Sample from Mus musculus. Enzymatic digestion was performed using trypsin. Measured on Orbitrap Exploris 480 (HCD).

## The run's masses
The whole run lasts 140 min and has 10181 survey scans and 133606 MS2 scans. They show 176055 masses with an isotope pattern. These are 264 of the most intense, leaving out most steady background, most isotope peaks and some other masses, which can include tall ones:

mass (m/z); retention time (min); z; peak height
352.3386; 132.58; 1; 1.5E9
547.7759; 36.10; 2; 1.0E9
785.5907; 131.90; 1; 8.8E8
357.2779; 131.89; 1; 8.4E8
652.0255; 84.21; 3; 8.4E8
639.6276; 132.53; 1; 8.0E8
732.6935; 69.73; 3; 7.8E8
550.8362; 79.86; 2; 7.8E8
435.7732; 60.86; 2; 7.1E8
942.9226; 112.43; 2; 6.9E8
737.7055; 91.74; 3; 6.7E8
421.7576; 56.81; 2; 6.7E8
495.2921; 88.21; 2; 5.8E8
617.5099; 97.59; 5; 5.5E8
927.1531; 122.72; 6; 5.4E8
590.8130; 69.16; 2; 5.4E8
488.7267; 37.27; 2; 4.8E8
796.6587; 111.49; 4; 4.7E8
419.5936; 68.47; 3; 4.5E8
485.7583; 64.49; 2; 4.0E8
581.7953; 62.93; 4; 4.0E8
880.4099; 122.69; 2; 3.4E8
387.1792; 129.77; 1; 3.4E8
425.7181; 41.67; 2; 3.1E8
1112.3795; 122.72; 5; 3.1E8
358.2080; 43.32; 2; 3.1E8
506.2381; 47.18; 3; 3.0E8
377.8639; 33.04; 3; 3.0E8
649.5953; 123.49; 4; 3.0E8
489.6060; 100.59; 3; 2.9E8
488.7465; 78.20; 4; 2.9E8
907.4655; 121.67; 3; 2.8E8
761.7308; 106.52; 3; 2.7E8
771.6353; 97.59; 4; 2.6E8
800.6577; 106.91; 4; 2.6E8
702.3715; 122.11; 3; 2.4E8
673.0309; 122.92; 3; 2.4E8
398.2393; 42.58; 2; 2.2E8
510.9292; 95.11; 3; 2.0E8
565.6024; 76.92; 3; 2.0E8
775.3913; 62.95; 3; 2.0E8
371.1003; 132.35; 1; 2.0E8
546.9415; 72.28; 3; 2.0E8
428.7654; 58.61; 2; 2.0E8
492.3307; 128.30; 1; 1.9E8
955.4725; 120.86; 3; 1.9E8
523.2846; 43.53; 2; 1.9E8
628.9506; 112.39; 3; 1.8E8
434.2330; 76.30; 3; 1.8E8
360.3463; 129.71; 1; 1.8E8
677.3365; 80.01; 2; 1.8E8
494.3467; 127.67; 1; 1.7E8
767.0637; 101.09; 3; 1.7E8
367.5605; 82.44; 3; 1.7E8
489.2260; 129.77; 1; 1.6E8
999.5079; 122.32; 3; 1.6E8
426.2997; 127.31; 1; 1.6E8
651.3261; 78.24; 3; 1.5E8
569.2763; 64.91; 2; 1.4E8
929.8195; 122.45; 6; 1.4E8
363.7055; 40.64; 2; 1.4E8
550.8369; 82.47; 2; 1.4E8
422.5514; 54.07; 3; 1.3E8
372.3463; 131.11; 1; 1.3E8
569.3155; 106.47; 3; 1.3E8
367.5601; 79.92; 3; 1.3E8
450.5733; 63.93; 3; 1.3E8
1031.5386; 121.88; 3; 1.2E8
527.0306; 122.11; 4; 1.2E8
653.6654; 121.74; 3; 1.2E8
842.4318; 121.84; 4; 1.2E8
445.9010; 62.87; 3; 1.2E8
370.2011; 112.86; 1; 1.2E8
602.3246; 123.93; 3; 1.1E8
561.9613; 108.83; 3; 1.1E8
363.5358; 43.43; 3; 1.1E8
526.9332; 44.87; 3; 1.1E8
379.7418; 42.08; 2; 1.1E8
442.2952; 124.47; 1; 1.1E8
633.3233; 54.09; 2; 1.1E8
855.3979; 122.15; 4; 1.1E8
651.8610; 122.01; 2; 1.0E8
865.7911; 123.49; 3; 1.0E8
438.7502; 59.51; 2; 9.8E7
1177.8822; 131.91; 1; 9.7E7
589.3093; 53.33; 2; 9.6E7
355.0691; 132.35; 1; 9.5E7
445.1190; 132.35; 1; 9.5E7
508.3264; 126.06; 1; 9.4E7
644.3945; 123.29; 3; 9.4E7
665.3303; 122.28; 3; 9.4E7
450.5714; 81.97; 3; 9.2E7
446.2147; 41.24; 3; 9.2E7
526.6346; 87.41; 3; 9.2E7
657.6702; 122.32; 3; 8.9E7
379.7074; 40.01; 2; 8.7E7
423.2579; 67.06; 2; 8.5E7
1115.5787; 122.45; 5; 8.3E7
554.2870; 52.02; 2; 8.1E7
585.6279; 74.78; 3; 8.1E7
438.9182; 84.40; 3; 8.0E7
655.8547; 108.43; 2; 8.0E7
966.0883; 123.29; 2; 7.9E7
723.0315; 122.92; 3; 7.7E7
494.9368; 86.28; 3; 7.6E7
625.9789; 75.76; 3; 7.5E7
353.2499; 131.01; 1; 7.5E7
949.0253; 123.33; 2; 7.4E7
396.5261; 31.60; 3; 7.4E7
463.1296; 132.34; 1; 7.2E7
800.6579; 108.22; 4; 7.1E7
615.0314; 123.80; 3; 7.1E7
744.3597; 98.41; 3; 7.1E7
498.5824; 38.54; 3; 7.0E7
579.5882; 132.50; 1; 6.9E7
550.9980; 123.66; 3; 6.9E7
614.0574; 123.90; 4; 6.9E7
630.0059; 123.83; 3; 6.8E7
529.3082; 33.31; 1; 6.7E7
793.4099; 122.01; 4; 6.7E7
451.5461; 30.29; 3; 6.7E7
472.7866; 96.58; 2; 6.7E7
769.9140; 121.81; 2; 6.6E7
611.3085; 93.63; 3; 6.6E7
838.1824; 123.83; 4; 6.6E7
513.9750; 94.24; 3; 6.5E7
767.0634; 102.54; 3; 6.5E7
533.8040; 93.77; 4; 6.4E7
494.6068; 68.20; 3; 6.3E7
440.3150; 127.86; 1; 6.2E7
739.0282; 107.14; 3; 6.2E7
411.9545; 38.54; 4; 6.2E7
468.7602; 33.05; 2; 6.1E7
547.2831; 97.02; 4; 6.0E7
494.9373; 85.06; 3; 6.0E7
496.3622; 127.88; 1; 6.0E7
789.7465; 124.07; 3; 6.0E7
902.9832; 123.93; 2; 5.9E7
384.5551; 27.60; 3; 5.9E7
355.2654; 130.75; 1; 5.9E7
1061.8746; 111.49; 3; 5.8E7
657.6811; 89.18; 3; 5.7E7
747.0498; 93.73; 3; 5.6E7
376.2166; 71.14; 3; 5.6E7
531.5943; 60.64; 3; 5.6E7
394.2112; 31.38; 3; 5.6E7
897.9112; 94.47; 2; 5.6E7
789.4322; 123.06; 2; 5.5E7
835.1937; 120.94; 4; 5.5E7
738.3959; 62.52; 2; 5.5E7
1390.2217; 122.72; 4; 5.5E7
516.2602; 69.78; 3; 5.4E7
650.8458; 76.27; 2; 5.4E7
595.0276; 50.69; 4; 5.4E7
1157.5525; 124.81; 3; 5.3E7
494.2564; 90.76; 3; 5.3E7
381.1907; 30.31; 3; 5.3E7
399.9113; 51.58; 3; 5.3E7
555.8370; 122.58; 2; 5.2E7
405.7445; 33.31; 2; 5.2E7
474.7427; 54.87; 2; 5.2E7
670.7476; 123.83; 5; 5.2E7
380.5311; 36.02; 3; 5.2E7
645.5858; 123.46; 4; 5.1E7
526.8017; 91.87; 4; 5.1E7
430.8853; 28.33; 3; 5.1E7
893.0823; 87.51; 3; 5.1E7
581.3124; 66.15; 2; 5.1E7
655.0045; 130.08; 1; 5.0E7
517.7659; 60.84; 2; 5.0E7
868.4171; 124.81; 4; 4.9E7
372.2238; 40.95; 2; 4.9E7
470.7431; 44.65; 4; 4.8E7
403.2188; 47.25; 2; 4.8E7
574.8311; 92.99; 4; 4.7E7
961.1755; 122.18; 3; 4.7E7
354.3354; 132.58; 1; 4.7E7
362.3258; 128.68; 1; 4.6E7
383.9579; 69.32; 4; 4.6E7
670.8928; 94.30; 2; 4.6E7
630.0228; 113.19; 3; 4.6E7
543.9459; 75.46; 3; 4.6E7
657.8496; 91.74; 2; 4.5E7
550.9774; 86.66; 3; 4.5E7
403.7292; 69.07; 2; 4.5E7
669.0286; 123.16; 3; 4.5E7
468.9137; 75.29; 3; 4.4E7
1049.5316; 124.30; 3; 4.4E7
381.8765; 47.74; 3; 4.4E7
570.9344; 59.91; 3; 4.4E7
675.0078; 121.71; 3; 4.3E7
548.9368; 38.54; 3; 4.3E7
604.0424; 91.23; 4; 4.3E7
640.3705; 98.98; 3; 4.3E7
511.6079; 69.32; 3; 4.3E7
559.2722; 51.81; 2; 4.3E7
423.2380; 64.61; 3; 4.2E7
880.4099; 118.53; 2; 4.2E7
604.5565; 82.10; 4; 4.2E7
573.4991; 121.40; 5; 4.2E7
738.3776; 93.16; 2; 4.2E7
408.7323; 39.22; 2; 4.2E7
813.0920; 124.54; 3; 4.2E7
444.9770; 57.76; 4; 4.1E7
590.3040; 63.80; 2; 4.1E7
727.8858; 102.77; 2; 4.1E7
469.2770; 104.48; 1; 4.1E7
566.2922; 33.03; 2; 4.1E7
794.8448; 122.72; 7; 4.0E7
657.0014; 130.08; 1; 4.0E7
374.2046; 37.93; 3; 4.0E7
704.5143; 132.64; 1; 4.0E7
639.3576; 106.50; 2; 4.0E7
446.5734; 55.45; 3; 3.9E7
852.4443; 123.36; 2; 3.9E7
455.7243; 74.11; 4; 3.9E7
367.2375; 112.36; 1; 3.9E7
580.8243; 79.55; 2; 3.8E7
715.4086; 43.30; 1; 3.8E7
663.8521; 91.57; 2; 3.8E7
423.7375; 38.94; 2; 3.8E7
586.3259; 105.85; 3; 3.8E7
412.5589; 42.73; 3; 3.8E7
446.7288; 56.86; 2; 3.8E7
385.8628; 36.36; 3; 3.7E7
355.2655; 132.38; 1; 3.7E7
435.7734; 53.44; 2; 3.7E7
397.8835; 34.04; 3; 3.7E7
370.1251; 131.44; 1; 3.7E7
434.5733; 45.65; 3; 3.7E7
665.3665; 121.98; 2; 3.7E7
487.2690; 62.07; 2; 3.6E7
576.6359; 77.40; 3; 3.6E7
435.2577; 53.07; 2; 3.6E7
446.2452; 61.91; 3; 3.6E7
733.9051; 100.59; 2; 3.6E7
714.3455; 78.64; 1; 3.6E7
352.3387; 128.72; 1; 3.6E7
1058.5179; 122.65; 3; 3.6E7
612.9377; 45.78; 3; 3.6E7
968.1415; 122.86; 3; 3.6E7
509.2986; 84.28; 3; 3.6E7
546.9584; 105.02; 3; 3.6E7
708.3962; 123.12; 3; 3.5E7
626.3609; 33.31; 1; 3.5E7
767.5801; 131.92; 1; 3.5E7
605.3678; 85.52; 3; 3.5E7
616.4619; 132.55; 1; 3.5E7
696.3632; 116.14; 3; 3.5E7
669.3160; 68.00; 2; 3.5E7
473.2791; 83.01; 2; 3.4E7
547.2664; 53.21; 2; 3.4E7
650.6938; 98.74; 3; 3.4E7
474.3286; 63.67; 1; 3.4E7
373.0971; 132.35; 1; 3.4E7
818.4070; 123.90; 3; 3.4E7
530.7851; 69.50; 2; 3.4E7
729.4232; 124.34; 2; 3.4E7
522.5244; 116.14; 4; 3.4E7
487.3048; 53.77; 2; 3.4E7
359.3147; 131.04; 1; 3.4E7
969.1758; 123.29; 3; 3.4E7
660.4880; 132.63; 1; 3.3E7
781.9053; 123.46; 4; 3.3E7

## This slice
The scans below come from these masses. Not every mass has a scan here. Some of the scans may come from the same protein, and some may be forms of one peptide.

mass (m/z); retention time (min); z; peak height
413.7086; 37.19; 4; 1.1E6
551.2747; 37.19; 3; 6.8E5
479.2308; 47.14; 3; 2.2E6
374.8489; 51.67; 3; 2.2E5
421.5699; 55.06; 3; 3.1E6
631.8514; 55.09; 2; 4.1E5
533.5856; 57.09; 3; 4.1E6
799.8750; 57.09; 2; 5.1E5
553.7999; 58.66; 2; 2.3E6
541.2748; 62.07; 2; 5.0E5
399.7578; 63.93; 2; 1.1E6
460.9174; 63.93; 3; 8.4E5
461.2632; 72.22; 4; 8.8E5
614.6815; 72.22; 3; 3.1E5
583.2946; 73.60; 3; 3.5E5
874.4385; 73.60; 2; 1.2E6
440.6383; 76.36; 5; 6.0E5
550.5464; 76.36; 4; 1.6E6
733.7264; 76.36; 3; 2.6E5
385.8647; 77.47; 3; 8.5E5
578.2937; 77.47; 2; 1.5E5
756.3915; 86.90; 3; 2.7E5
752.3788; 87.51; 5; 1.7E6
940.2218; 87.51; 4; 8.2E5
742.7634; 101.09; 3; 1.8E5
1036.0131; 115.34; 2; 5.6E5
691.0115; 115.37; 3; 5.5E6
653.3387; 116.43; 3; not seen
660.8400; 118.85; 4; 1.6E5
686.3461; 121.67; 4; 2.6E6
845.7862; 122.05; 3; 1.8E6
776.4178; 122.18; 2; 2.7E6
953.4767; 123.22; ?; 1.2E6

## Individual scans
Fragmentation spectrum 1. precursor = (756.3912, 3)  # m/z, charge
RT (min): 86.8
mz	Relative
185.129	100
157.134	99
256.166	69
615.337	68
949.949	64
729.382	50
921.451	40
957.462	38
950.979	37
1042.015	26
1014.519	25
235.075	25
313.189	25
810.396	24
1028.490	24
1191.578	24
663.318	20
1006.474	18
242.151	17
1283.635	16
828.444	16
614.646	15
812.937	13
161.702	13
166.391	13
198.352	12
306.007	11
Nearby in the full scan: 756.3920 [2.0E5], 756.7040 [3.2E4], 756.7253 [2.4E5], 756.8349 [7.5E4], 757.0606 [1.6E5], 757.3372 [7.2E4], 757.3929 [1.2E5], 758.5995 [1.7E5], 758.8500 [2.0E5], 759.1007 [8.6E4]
Identified fragments: b2+ = 185.129, a2+ = 157.134, b3+ = 256.166, y5+ = 615.337, y16++ = 949.949, y6+ = 729.382, y15++ = 921.451, y18++ = 1042.015, y8+ = 1014.519, internal-AIG = 242.151, y7+ = 828.444
Peptide matches:
- ALAIGPQESKEEWVNPELEK [0.90]
From: Rab11 family-interacting protein 5 (Rab11fip5, Q6ZQ33)

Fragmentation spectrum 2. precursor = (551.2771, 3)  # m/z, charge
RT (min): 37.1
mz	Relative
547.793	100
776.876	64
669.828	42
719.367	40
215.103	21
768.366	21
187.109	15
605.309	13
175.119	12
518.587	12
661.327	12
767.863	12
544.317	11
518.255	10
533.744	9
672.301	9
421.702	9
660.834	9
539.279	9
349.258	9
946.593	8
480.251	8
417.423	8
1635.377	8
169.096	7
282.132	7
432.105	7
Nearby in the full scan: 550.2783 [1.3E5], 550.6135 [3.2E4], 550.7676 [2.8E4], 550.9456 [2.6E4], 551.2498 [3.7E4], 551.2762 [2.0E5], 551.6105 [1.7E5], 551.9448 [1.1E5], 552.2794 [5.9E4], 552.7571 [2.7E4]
Identified fragments: y9++ = 547.793, y13++ = 776.876, y11++ = 669.828, y12++ = 719.367, b2+ = 215.103, y13-NH3++ = 768.366, a2+ = 187.109, y10++ = 605.309, y1+ = 175.119, y13+++ isotope = 518.587, y11-NH3++ = 661.327, y13-H2O++ = 767.863, y5+ = 544.317, y13+++ = 518.255, y11-H2O++ = 660.834, y9-NH3++ = 539.279
Peptide matches:
- VDVEDHRQELQAGR [0.99]
From: Macrophage galactose N-acetyl-galactosamine specific lectin 2 (Mgl2, A9XX86)

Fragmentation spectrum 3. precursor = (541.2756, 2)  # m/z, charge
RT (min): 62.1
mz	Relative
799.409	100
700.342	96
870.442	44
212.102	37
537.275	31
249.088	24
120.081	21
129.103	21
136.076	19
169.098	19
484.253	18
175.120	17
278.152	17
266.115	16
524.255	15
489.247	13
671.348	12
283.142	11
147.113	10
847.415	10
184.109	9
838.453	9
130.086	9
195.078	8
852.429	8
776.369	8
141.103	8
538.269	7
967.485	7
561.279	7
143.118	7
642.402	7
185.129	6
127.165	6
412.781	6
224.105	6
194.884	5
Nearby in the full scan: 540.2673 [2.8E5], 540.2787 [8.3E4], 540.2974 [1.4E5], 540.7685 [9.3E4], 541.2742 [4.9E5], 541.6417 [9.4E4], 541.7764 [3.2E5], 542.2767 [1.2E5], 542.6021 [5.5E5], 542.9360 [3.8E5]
Identified fragments: y6+ = 799.409, y5+ = 700.342, y7+ = 870.442, b2+ = 212.102, y4+ = 537.275, imm(F) = 120.081, imm(Y) = 136.076, internal-PA = 169.098, y8++ = 484.253, y1+ = 175.120, b3-NH3+ = 266.115, b3+ = 283.142, a2+ = 184.109, b2-NH3+ = 195.078, y7-H2O+ = 852.429, internal-PA-CO = 141.103, y8+ = 967.485
Peptide matches:
- NPAVYNFTR [0.99]
From: Unconventional myosin-Ig (Myo1g, Q5SUA5)

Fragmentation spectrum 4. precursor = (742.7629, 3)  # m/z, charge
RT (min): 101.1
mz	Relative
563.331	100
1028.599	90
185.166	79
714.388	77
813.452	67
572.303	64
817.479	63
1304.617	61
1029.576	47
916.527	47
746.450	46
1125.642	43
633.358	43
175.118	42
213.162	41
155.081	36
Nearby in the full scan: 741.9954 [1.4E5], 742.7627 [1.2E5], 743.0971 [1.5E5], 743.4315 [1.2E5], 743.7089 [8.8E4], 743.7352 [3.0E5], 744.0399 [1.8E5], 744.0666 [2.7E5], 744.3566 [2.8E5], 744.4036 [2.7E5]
Identified fragments: y11++ = 563.331, y10+ = 1028.599, internal-VI-CO = 185.166, b7+ = 817.479, b6+ = 746.450, y11+ = 1125.642, b5+ = 633.358, internal-VI = 213.162, internal-GP = 155.081
Peptide matches:
- IYKEVIAVQGPPDGTVLVSIK [0.90]
From: Synaptojanin-1 (Synj1, Q8CHC4)

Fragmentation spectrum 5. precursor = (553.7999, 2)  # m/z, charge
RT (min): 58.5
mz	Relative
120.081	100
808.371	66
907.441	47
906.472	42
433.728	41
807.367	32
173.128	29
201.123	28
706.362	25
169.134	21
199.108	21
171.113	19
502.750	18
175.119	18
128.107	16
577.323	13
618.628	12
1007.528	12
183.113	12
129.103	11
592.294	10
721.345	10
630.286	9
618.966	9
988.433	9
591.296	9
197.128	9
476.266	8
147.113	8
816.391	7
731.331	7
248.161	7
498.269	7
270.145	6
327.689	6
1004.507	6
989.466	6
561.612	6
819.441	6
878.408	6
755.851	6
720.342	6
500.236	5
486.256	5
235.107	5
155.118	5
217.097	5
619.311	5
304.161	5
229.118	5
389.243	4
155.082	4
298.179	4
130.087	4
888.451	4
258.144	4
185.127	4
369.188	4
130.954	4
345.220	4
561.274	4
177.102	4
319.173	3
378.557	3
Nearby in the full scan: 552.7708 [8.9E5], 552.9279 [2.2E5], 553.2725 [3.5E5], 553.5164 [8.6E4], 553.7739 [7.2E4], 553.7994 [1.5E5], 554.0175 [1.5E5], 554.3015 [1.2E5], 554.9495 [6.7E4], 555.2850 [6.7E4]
Identified fragments: y8+ = 906.472, a2+ = 173.128, b2+ = 201.123, y6+ = 706.362, y5+ = 577.323, y9+ = 1007.528, b2-H2O+ = 183.113, y1-H2O+ = 129.103, y1+ = 147.113, b3-H2O+ = 270.145, y7+ = 819.441, y3+ = 389.243, y1-NH3+ = 130.087, y8-H2O+ = 888.451, y2-H2O+ = 258.144
Peptide matches:
- VTSLESTLEK [0.99]
From: Macrophage galactose N-acetyl-galactosamine specific lectin 2 (Mgl2, A9XX86)
Another precursor seems to contribute: TPVSEDMLGR (2+, m/z 552.77): y1+ = 175.119, b2+ = 199.108, b3+ = 298.179, y4+ = 476.266, y5+ = 591.296, y7+ = 807.367

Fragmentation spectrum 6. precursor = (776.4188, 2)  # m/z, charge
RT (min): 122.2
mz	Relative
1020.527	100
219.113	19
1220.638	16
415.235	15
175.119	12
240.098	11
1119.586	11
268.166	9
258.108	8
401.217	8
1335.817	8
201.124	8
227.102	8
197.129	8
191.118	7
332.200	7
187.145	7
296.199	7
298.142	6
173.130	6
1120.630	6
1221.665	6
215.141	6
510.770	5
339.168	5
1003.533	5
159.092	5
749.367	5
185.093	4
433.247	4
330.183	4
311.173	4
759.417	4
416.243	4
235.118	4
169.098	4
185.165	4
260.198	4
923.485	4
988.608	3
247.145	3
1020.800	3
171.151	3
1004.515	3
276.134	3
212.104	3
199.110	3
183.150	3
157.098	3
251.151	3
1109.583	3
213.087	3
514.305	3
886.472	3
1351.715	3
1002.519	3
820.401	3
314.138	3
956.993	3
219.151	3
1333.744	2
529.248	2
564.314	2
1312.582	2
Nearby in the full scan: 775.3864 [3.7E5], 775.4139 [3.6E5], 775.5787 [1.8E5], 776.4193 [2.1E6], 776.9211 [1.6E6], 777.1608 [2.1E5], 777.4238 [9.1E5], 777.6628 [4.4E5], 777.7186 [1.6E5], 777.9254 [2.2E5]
Identified fragments: y8+ = 1020.527, b2+ = 219.113, y10+ = 1220.638, b4-H2O+ = 415.235, y1+ = 175.119, y9+ = 1119.586, internal-TV = 201.124, internal-VP = 197.129, a2+ = 191.118, b3+ = 332.200, internal-LT-CO = 187.145, internal-TV-CO = 173.130, internal-LT = 215.141, y8++ = 510.770, imm(W) = 159.092, internal-PS = 185.093, b4+ = 433.247, y7+ = 923.485, internal-PS-CO = 157.098, b5-H2O+ = 514.305, y8-H2O+ = 1002.519, y11+ = 1333.744
Peptide matches:
- FALTVPSQSFLWR [0.99]
From: Macrophage galactose N-acetyl-galactosamine specific lectin 2 (Mgl2, A9XX86)

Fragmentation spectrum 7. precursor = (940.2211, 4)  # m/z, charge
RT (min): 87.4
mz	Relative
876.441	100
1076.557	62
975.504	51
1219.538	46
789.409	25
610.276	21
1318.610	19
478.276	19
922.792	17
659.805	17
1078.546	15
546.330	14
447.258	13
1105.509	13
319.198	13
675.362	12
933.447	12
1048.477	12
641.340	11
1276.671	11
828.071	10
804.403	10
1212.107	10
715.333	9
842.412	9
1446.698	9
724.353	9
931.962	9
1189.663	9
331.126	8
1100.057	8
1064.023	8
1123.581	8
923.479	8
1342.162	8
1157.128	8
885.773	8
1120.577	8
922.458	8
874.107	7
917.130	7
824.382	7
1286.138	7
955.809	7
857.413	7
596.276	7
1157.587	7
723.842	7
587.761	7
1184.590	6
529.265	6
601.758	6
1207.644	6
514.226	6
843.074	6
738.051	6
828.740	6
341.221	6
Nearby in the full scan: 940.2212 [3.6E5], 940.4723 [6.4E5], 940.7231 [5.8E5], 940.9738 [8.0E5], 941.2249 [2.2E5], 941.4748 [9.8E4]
Identified fragments: y8+ = 876.441, y10+ = 1076.557, y9+ = 975.504, b10+ = 1219.538, y7+ = 789.409, b10++ = 610.276, b11+ = 1318.610, b4+ = 478.276, b11++ = 659.805, y5+ = 546.330, y4+ = 447.258, b9+ = 1105.509, y3+ = 319.198, y6+ = 675.362, b7+ = 933.447, b8+ = 1048.477, b5+ = 641.340, y12+ = 1276.671, b21+++ = 828.071, b6+ = 804.403, y22-NH3++ = 1212.107, b12-NH3++ = 715.333, y11+ = 1189.663, internal-QDS = 331.126, y20++ = 1100.057, b12++ = 723.842, b10-NH3++ = 601.758, b3+ = 341.221
Peptide matches:
- IQVHYYEDGNVQLVSHKDIQDSLTVSNEVQTAK [0.99]
From: F-actin-capping protein subunit alpha-2 (Capza2, P47754)

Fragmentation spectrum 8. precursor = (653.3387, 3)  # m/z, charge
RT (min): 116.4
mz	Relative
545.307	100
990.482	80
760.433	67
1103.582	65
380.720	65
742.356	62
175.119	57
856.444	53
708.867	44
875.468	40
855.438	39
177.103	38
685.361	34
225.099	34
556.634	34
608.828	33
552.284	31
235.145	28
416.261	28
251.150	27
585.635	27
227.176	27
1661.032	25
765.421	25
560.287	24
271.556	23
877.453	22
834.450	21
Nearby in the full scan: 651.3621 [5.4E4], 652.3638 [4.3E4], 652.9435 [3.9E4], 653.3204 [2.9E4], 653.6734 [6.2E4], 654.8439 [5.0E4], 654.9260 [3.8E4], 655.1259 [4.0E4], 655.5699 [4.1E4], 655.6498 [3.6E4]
Identified fragments: y4+ = 545.307, y8+ = 990.482, y6+ = 760.433, y9+ = 1103.582, y6++ = 380.720, b7+ = 742.356, y1+ = 175.119, y12++ = 708.867, y7+ = 875.468, b8+ = 855.438, a2+ = 177.103, internal-SH = 225.099, y10++ = 608.828, y9++ = 552.284, y3+ = 416.261, internal-HL = 251.150, internal-LL = 227.176, y13++ = 765.421, y15++ = 877.453
Peptide matches:
- GFSHLEALLDDSKELQR [0.99]
From: Ubiquitin thioesterase OTUB1 (Otub1, Q7TQI3)

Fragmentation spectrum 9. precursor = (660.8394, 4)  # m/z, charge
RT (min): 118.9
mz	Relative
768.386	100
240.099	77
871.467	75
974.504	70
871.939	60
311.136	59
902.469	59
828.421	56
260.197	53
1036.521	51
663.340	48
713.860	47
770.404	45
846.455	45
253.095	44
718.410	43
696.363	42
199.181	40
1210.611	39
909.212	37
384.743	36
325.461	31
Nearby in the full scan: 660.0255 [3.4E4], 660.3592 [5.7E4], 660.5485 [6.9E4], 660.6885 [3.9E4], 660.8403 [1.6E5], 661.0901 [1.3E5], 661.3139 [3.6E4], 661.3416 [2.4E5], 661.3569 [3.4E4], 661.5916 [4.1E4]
Identified fragments: b7-H2O+ = 768.386, b2-H2O+ = 240.099, y8+ = 974.504, b3-H2O+ = 311.136, y2+ = 260.197, y11++ = 663.340, y12++ = 713.860, y13++ = 770.404, y7+ = 846.455, internal-DH = 253.095, y6+ = 718.410
Peptide matches:
- EQALKTDLSDLTDHVQQLETDLK [0.90]
From: Macrophage galactose N-acetyl-galactosamine specific lectin 2 (Mgl2, A9XX86)

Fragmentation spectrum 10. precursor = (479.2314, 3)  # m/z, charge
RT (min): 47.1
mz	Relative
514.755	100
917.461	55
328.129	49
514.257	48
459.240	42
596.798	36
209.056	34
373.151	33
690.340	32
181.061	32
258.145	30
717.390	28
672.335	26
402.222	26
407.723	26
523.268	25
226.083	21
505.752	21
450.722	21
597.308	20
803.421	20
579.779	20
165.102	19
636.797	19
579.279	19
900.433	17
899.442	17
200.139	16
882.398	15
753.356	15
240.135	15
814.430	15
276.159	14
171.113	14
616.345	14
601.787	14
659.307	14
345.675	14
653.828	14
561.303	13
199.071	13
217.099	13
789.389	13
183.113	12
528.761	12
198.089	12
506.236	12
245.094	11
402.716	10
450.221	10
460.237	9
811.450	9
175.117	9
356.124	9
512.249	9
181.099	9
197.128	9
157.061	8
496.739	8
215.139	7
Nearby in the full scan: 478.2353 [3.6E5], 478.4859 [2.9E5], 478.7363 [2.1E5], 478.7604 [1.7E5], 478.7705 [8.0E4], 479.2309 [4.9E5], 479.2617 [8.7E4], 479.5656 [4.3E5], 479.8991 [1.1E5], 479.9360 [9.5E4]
Identified fragments: y8-NH3++ = 514.755, y7+ = 917.461, y8-H2O++ = 514.257, y7++ = 459.240, y9++ = 596.798, b3-H2O+ = 373.151, y5+ = 690.340, y2-H2O+ = 258.145, y5-H2O+ = 672.335, y6++ = 402.222, y8++ = 523.268, b2-H2O+ = 226.083, y7-NH3++ = 450.722, y6+ = 803.421, y7-NH3+ = 900.433, y7-H2O+ = 899.442, y2+ = 276.159, y5++ = 345.675, y10++ = 653.828, y4+ = 561.303
Peptide matches:
- ENFQNLEREEK [0.99]
From: Macrophage galactose N-acetyl-galactosamine specific lectin 2 (Mgl2, A9XX86)

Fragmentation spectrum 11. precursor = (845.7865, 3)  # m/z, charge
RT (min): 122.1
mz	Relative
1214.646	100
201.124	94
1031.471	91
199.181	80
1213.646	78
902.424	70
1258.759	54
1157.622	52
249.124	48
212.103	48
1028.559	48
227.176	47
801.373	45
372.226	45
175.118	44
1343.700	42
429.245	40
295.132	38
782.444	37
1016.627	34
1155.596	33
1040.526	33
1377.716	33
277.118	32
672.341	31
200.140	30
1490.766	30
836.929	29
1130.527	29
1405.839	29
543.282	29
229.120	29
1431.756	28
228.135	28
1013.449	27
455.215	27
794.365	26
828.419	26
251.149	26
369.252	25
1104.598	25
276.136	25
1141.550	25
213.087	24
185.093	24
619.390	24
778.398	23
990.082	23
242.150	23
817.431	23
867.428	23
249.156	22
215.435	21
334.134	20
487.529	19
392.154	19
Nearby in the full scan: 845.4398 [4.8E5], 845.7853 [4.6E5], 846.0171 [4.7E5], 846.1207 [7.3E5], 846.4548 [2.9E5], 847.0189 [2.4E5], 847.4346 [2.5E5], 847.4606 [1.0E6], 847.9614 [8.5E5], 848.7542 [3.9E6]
Identified fragments: y9+ = 1031.471, a2+ = 199.181, y8+ = 902.424, b12+ = 1258.759, b2+ = 227.176, y7+ = 801.373, y3+ = 372.226, y4+ = 429.245, b10+ = 1016.627, y6+ = 672.341, y10+ = 1130.527, b13+ = 1405.839, y5+ = 543.282, y9-H2O+ = 1013.449, b4+ = 369.252
Peptide matches:
- ILAAILHLGNIEFVETEENGPQK [0.99]
From: Unconventional myosin-Ig (Myo1g, Q5SUA5)

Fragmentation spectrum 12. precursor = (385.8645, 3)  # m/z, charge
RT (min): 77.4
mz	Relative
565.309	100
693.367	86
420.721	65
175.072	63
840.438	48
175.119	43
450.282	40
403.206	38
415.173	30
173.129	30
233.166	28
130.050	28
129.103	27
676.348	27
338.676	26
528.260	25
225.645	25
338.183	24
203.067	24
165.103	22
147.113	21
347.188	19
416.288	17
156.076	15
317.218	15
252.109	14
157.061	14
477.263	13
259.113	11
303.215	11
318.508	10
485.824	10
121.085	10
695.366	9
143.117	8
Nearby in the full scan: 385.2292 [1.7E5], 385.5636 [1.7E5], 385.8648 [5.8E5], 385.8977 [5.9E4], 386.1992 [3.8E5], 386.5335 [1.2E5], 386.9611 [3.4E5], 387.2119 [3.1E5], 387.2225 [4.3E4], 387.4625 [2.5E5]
Identified fragments: y4+ = 565.309, y5+ = 693.367, y6++ = 420.721, a2+ = 175.072, y6+ = 840.438, y1+ = 175.119, y3+ = 450.282, y5-NH3+ = 676.348, y5-NH3++ = 338.676, y3++ = 225.645, y5-H2O++ = 338.183, b2+ = 203.067, y5++ = 347.188, y7++ = 477.263, y2+ = 303.215
Peptide matches:
- DSLFQDFKR [0.99]
From: Unconventional myosin-Ig (Myo1g, Q5SUA5)

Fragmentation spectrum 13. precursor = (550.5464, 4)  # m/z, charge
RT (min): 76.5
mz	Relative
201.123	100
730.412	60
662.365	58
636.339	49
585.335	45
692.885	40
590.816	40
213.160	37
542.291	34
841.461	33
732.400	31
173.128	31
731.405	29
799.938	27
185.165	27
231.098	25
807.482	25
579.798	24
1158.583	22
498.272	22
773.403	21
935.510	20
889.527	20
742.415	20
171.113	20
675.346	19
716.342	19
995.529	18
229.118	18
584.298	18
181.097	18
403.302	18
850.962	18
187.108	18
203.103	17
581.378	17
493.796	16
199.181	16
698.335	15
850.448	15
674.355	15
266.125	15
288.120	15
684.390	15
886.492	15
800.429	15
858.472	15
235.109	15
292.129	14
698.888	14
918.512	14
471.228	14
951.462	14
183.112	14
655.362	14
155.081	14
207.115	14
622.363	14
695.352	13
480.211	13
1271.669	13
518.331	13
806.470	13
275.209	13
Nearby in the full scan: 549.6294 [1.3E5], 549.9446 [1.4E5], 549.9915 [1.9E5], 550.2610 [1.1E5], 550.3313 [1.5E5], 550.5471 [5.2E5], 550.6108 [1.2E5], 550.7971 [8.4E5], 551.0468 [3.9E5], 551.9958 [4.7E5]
Identified fragments: b2+ = 201.123, y6+ = 730.412, y10++ = 636.339, y11++ = 692.885, internal-VI = 213.160, y14-H2O++ = 841.461, a2+ = 173.128, y13++ = 799.938, internal-VI-CO = 185.165, internal-TE = 231.098, y9++ = 579.798, y9+ = 1158.583, y8++ = 498.272, y16++ = 935.510, y12++ = 742.415, internal-GL = 171.113, b7+ = 716.342, y8+ = 995.529, y3+ = 403.302, internal-TE-CO = 203.103, b7-H2O+ = 698.335, y14++ = 850.448, internal-HQ = 266.125, internal-TEG = 288.120, y7+ = 858.472, b2-H2O+ = 183.112, y10+ = 1271.669, y4+ = 518.331, y2+ = 275.209
Peptide matches:
- VTEGLTDVILYHQPDDKKK [0.99]
From: Heterogeneous nuclear ribonucleoprotein Q (Syncrip, Q7TMK9)

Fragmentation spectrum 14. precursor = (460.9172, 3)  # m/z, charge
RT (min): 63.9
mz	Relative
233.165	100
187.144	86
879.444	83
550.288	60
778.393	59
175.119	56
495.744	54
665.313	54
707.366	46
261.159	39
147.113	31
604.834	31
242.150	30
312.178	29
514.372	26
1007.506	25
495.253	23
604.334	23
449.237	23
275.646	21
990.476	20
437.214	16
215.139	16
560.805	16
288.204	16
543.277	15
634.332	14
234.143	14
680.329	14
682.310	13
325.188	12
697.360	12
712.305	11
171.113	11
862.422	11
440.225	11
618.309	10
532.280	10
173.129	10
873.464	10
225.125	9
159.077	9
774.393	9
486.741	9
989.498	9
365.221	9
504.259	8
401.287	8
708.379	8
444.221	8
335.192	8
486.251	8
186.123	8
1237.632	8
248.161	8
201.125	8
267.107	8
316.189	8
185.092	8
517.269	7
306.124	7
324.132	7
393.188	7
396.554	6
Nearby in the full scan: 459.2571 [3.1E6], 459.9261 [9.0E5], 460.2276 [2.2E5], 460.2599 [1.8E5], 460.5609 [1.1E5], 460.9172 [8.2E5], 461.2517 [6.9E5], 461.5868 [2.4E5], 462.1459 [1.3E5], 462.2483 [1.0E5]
Identified fragments: a2+ = 233.165, internal-TL-CO = 187.144, y7+ = 879.444, y4+ = 550.288, y6+ = 778.393, y1+ = 175.119, y8-NH3++ = 495.744, y5+ = 665.313, b2+ = 261.159, internal-LQ = 242.150, y2+ = 312.178, y8+ = 1007.506, y8-H2O++ = 495.253, y3+ = 449.237, y4++ = 275.646, y8-NH3+ = 990.476, internal-TL = 215.139, y9++ = 560.805, y10++ = 634.332, y7-NH3+ = 862.422, y7++ = 440.225, y4-H2O+ = 532.280, y3++ = 225.125, y8-H2O+ = 989.498, y8++ = 504.259
Peptide matches:
- IFLQTLDTHHR [0.99]
From: Unconventional myosin-Ig (Myo1g, Q5SUA5)

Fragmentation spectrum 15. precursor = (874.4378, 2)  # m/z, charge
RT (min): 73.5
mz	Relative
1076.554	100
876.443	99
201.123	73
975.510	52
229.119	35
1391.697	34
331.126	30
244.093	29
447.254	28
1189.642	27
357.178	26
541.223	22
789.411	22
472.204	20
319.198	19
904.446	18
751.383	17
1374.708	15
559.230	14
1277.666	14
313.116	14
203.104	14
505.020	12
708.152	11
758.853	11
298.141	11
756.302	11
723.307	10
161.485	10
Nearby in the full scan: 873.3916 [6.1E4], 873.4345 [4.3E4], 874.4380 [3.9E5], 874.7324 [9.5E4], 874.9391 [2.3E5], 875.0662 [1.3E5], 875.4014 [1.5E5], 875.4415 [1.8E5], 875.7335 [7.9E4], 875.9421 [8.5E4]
Relative to scan 7, the neutral mass is about 2009.99 Da lighter. The peaks in common include that scan's y3+, y4+, y7+, y8+, y9+, y10+ and y11+.
Identified fragments: y10+ = 1076.554, y8+ = 876.443, a2+ = 201.123, y9+ = 975.510, b2+ = 229.119, y13+ = 1391.697, internal-QDS = 331.126, internal-QD = 244.093, y4+ = 447.254, y11+ = 1189.642, b3+ = 357.178, b5-H2O+ = 541.223, y7+ = 789.411, b4+ = 472.204, y3+ = 319.198, y14-H2O++ = 751.383, b5+ = 559.230, internal-QDS-H2O = 313.116
Peptide matches:
- DIQDSLTVSNEVQTAK [0.99]
From: F-actin-capping protein subunit alpha-2 (Capza2, P47754)

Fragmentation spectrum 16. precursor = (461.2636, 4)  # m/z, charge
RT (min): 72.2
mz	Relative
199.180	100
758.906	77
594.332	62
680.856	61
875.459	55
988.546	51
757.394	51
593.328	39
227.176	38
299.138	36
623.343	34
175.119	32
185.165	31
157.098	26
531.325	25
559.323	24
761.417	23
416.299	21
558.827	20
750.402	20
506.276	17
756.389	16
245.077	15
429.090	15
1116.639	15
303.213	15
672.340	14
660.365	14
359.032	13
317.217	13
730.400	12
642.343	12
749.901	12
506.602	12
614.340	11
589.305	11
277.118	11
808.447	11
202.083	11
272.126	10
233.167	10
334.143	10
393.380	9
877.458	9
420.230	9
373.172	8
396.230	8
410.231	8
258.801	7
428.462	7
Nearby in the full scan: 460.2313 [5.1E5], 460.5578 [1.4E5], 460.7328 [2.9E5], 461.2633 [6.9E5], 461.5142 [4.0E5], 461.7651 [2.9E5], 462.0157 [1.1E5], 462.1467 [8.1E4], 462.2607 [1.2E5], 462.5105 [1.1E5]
Identified fragments: a2+ = 199.180, y13++ = 758.906, y11++ = 680.856, y7+ = 875.459, y8+ = 988.546, b2+ = 227.176, y10++ = 623.343, y1+ = 175.119, internal-VG = 157.098, y4+ = 531.325, y9++ isotope = 559.323, y6+ = 761.417, y3+ = 416.299, y9++ = 558.827, y13-NH3++ = 750.402, y13+++ = 506.276, internal-DE = 245.077, y9+ = 1116.639, y2+ = 303.213, y11-NH3++ = 672.340, y5+ = 660.365, y12++ = 730.400, y13-H2O++ = 749.901, y10-H2O++ = 614.340, y14++ = 808.447, internal-GVD = 272.126, internal-DEK = 373.172
Peptide matches:
- LLVGVDEKLNTEDIKR [0.99]
From: ATP-citrate synthase (Acly, Q91V92)

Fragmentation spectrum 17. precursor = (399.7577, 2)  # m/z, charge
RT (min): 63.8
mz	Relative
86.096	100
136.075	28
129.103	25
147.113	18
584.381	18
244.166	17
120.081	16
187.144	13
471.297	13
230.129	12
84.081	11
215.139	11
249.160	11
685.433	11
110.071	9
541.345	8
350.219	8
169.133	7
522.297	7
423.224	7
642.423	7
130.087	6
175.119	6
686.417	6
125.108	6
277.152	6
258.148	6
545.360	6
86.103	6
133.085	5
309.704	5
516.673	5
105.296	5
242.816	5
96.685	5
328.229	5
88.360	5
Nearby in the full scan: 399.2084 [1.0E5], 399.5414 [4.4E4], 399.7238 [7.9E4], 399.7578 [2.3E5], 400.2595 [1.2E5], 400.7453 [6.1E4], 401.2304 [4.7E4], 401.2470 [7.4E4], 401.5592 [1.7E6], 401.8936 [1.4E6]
Identified fragments: imm(L/I) = 86.096, y1-H2O+ = 129.103, y1+ = 147.113, y5+ = 584.381, y2+ = 244.166, a2+ = 187.144, y4+ = 471.297, imm(K-NH3) = 84.081, b2+ = 215.139, y6+ = 685.433, y1-NH3+ = 130.087, b3+ = 328.229
Peptide matches:
- LTLLNPK [0.75]
- something else [0.25]
From: ATP-citrate synthase (Acly, Q91V92), if the peptide is right

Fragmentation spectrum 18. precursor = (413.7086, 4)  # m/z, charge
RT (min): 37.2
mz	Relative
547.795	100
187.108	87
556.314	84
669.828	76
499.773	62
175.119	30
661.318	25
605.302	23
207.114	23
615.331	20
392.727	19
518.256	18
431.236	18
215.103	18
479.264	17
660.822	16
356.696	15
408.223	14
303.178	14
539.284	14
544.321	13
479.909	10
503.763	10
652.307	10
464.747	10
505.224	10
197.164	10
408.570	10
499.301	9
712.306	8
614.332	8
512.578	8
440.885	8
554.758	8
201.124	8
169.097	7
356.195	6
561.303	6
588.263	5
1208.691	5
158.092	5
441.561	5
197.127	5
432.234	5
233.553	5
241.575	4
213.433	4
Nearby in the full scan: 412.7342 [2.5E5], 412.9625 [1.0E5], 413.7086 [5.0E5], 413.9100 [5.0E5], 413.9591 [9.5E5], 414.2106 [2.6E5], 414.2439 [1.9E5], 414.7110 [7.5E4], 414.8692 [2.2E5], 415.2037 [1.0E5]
The same neutral mass as scan 2, in a different charge state and at about the same time. Recurring here: scan 2's b2+, y1+, y5+, y9++, y10++, y11++ and y13+++.
Identified fragments: y9++ = 547.795, a2+ = 187.108, y11++ = 669.828, y1+ = 175.119, y11-NH3++ = 661.318, y10++ = 605.302, y13+++ = 518.256, y4+ = 431.236, b2+ = 215.103, y8++ = 479.264, y11-H2O++ = 660.822, y3+ = 303.178, y9-NH3++ = 539.284, y5+ = 544.321, y12+++ = 479.909, b9++ = 554.758, y1-NH3+ = 158.092
Peptide matches:
- VDVEDHRQELQAGR [0.99]
From: Macrophage galactose N-acetyl-galactosamine specific lectin 2 (Mgl2, A9XX86)

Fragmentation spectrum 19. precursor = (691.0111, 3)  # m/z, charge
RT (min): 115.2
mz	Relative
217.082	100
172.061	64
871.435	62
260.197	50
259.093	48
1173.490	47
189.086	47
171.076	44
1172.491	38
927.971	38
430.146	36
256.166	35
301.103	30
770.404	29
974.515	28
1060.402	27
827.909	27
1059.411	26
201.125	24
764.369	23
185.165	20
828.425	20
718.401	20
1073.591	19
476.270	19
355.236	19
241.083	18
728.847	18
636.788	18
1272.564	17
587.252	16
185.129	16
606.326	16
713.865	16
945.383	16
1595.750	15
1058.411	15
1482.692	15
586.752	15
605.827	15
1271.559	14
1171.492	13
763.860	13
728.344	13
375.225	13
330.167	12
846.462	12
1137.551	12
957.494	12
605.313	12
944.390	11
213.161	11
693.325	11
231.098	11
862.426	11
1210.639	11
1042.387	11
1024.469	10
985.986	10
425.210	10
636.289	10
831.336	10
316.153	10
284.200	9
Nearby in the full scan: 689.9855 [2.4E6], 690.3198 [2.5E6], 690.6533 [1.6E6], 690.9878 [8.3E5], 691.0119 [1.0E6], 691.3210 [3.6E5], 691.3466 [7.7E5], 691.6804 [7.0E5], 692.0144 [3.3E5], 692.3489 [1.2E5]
Relative to scan 9, this peptide measures about 569.32 Da lighter. Shared peaks include scan 9's y2+, y6+, y7+, y8+, y12++ and y13++.
Identified fragments: b2+ = 217.082, y15++ = 871.435, y2+ = 260.197, a2+ = 189.086, y16++ = 927.971, y13++ = 770.404, y8+ = 974.515, y14++ = 827.909, internal-LS = 201.125, y6+ = 718.401, y9+ = 1073.591, y4+ = 476.270, y10++ isotope = 606.326, y12++ = 713.865, b14+ = 1595.750, y10++ = 605.827, b7-H2O+ = 728.344, y3+ = 375.225, b3+ = 330.167, y7+ = 846.462, y8-NH3+ = 957.494, y5+ = 605.313, internal-ET = 231.098, y15-H2O++ = 862.426, y10+ = 1210.639, internal-DLS = 316.153
Peptide matches:
- TDLSDLTDHVQQLETDLK [0.99]
From: Macrophage galactose N-acetyl-galactosamine specific lectin 2 (Mgl2, A9XX86)

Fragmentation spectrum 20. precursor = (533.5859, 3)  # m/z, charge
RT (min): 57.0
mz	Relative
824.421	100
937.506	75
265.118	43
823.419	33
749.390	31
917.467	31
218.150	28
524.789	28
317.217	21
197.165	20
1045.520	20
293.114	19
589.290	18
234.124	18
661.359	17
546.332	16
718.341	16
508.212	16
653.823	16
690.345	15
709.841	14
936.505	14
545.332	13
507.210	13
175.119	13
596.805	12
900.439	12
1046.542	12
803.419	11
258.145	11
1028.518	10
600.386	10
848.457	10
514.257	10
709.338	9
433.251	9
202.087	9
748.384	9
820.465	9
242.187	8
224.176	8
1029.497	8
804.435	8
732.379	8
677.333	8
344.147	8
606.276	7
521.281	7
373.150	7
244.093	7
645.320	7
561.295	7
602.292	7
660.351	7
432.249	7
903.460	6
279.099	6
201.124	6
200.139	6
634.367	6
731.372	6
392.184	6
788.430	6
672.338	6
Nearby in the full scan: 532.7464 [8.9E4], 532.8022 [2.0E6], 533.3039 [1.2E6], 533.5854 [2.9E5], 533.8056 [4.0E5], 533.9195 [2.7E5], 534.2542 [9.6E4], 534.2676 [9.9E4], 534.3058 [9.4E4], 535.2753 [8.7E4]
Compared with scan 10, the neutral mass is about 163.06 Da heavier. The peaks in common include scan 10's y4+, y5+, y6+, y7+, y9++ and y10++.
Identified fragments: a2+ = 265.118, y7+ = 917.467, y8+ = 1045.520, b2+ = 293.114, y11++ = 718.341, y10++ = 653.823, y5+ = 690.345, y11-NH3++ = 709.841, y9++ = 596.805, y7-NH3+ = 900.439, y6+ = 803.419, y2-H2O+ = 258.145, y8-NH3+ = 1028.518, y8-H2O++ = 514.257, y11-H2O++ = 709.338, y10-NH3++ = 645.320, y4+ = 561.295, y5-H2O+ = 672.338
Peptide matches:
- YENFQNLEREEK [0.99]
From: Macrophage galactose N-acetyl-galactosamine specific lectin 2 (Mgl2, A9XX86)
Another precursor seems to contribute: KLYDIDVAK (2+, m/z 532.80): y2+ = 218.150, b2+ = 242.187, y3+ = 317.217, y5+ = 545.332, y6+ = 660.351, b6+ = 748.384, y7+ = 823.419, y8+ = 936.505

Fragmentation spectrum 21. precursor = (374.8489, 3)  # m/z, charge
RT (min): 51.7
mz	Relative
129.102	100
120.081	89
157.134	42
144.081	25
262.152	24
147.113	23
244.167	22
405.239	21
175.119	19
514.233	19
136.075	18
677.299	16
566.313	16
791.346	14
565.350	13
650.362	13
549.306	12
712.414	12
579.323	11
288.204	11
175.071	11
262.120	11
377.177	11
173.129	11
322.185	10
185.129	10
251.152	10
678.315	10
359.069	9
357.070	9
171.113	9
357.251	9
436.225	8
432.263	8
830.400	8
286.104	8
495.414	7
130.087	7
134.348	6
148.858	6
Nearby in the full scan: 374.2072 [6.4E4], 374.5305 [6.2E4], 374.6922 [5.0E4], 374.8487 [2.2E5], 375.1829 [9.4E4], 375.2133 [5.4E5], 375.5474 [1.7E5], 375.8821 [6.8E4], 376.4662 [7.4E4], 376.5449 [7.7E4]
Identified fragments: imm(F) = 120.081, a2+ = 157.134, y2+ = 262.152, y1+ = 175.119, y4+ = 514.233, imm(Y) = 136.075, y5+ = 677.299, y6+ = 791.346, y3+ = 377.177, b2+ = 185.129
Peptide matches:
- ALFNYHDSR [0.99]
From: Septin-10 (Septin10, Q8C650)

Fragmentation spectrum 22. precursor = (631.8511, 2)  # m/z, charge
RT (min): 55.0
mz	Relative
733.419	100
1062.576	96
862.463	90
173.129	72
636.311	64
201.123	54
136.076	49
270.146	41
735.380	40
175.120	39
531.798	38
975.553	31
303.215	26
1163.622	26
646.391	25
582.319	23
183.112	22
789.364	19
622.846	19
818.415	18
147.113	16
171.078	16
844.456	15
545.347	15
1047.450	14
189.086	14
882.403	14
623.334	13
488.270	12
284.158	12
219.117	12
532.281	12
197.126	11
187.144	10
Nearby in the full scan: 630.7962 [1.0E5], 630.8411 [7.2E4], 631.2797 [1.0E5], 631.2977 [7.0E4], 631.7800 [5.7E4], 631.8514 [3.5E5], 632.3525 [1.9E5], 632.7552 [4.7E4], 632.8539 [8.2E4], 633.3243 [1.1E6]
Against scan 5, this peptide measures about 156.10 Da heavier. Shared peaks include that scan's b2+. Moved by the same mass: scan 5's y1+ to 303.215 (y2+ here), y3+ to 545.347 (y4+ here), y5+ to 733.419 (y6+ here), y6+ to 862.463 (y7+ here), y7+ to 975.553 (y8+ here).
Identified fragments: y6+ = 733.419, y9+ = 1062.576, y7+ = 862.463, a2+ = 173.129, b2+ = 201.123, b3-H2O+ = 270.146, y1+ = 175.120, y9++ = 531.798, y8+ = 975.553, y2+ = 303.215, y10+ = 1163.622, y5+ = 646.391, y10++ = 582.319, b2-H2O+ = 183.112, precursor-H2O++ = 622.846, internal-TS-H2O = 171.078, y7-H2O+ = 844.456, y4+ = 545.347, internal-TS = 189.086, precursor-NH3++ = 623.334, y8++ = 488.270
Peptide matches:
- VTSLESTLEKR [0.99]
From: Macrophage galactose N-acetyl-galactosamine specific lectin 2 (Mgl2, A9XX86)

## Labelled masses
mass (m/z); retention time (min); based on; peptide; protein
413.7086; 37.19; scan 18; VDVEDHRQELQAGR; Mgl2
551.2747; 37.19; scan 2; VDVEDHRQELQAGR; Mgl2
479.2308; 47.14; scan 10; ENFQNLEREEK; Mgl2
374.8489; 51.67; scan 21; ALFNYHDSR; Septin10
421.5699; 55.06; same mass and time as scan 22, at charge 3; VTSLESTLEKR; Mgl2
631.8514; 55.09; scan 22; VTSLESTLEKR; Mgl2
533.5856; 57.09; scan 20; YENFQNLEREEK; Mgl2
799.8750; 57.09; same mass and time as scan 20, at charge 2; YENFQNLEREEK; Mgl2
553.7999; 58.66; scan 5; VTSLESTLEK; Mgl2
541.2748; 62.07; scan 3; NPAVYNFTR; Myo1g
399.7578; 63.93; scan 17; LTLLNPK (uncertain); Acly, if the peptide is right
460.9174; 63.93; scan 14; IFLQTLDTHHR; Myo1g
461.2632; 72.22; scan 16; LLVGVDEKLNTEDIKR; Acly
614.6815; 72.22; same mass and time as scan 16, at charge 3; LLVGVDEKLNTEDIKR; Acly
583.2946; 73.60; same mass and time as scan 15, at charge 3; DIQDSLTVSNEVQTAK; Capza2
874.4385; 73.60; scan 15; DIQDSLTVSNEVQTAK; Capza2
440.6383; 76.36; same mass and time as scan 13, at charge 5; VTEGLTDVILYHQPDDKKK; Syncrip
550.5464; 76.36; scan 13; VTEGLTDVILYHQPDDKKK; Syncrip
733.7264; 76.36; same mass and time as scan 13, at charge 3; VTEGLTDVILYHQPDDKKK; Syncrip
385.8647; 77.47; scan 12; DSLFQDFKR; Myo1g
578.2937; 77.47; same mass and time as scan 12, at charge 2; DSLFQDFKR; Myo1g
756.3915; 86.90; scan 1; ALAIGPQESKEEWVNPELEK; Rab11fip5
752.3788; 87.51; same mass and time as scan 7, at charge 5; IQVHYYEDGNVQLVSHKDIQDSLTVSNEVQTAK; Capza2
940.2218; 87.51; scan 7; IQVHYYEDGNVQLVSHKDIQDSLTVSNEVQTAK; Capza2
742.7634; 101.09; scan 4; IYKEVIAVQGPPDGTVLVSIK; Synj1
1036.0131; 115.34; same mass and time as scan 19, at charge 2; TDLSDLTDHVQQLETDLK; Mgl2
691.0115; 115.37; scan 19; TDLSDLTDHVQQLETDLK; Mgl2
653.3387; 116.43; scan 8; GFSHLEALLDDSKELQR; Otub1
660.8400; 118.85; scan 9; EQALKTDLSDLTDHVQQLETDLK; Mgl2
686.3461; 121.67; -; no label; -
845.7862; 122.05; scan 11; ILAAILHLGNIEFVETEENGPQK; Myo1g
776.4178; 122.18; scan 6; FALTVPSQSFLWR; Mgl2
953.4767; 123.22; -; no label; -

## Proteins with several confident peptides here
- Scans 2, 5, 6, 9, 10, 18, 19, 20 and 22: 8 peptides of Macrophage galactose N-acetyl-galactosamine specific lectin 2 (Mgl2, A9XX86). These scans cover residues 5-16, 34-46, 119-132 and 138-171 of its 381 residues.
- Scans 3, 11, 12 and 14: 4 peptides of Unconventional myosin-Ig (Myo1g, Q5SUA5). These scans cover residues 230-238, 281-303, 488-498 and 543-551 of its 1024 residues.
- Scans 7 and 15: 2 peptides of F-actin-capping protein subunit alpha-2 (Capza2, P47754). These scans cover residues 194-226 of its 286 residues.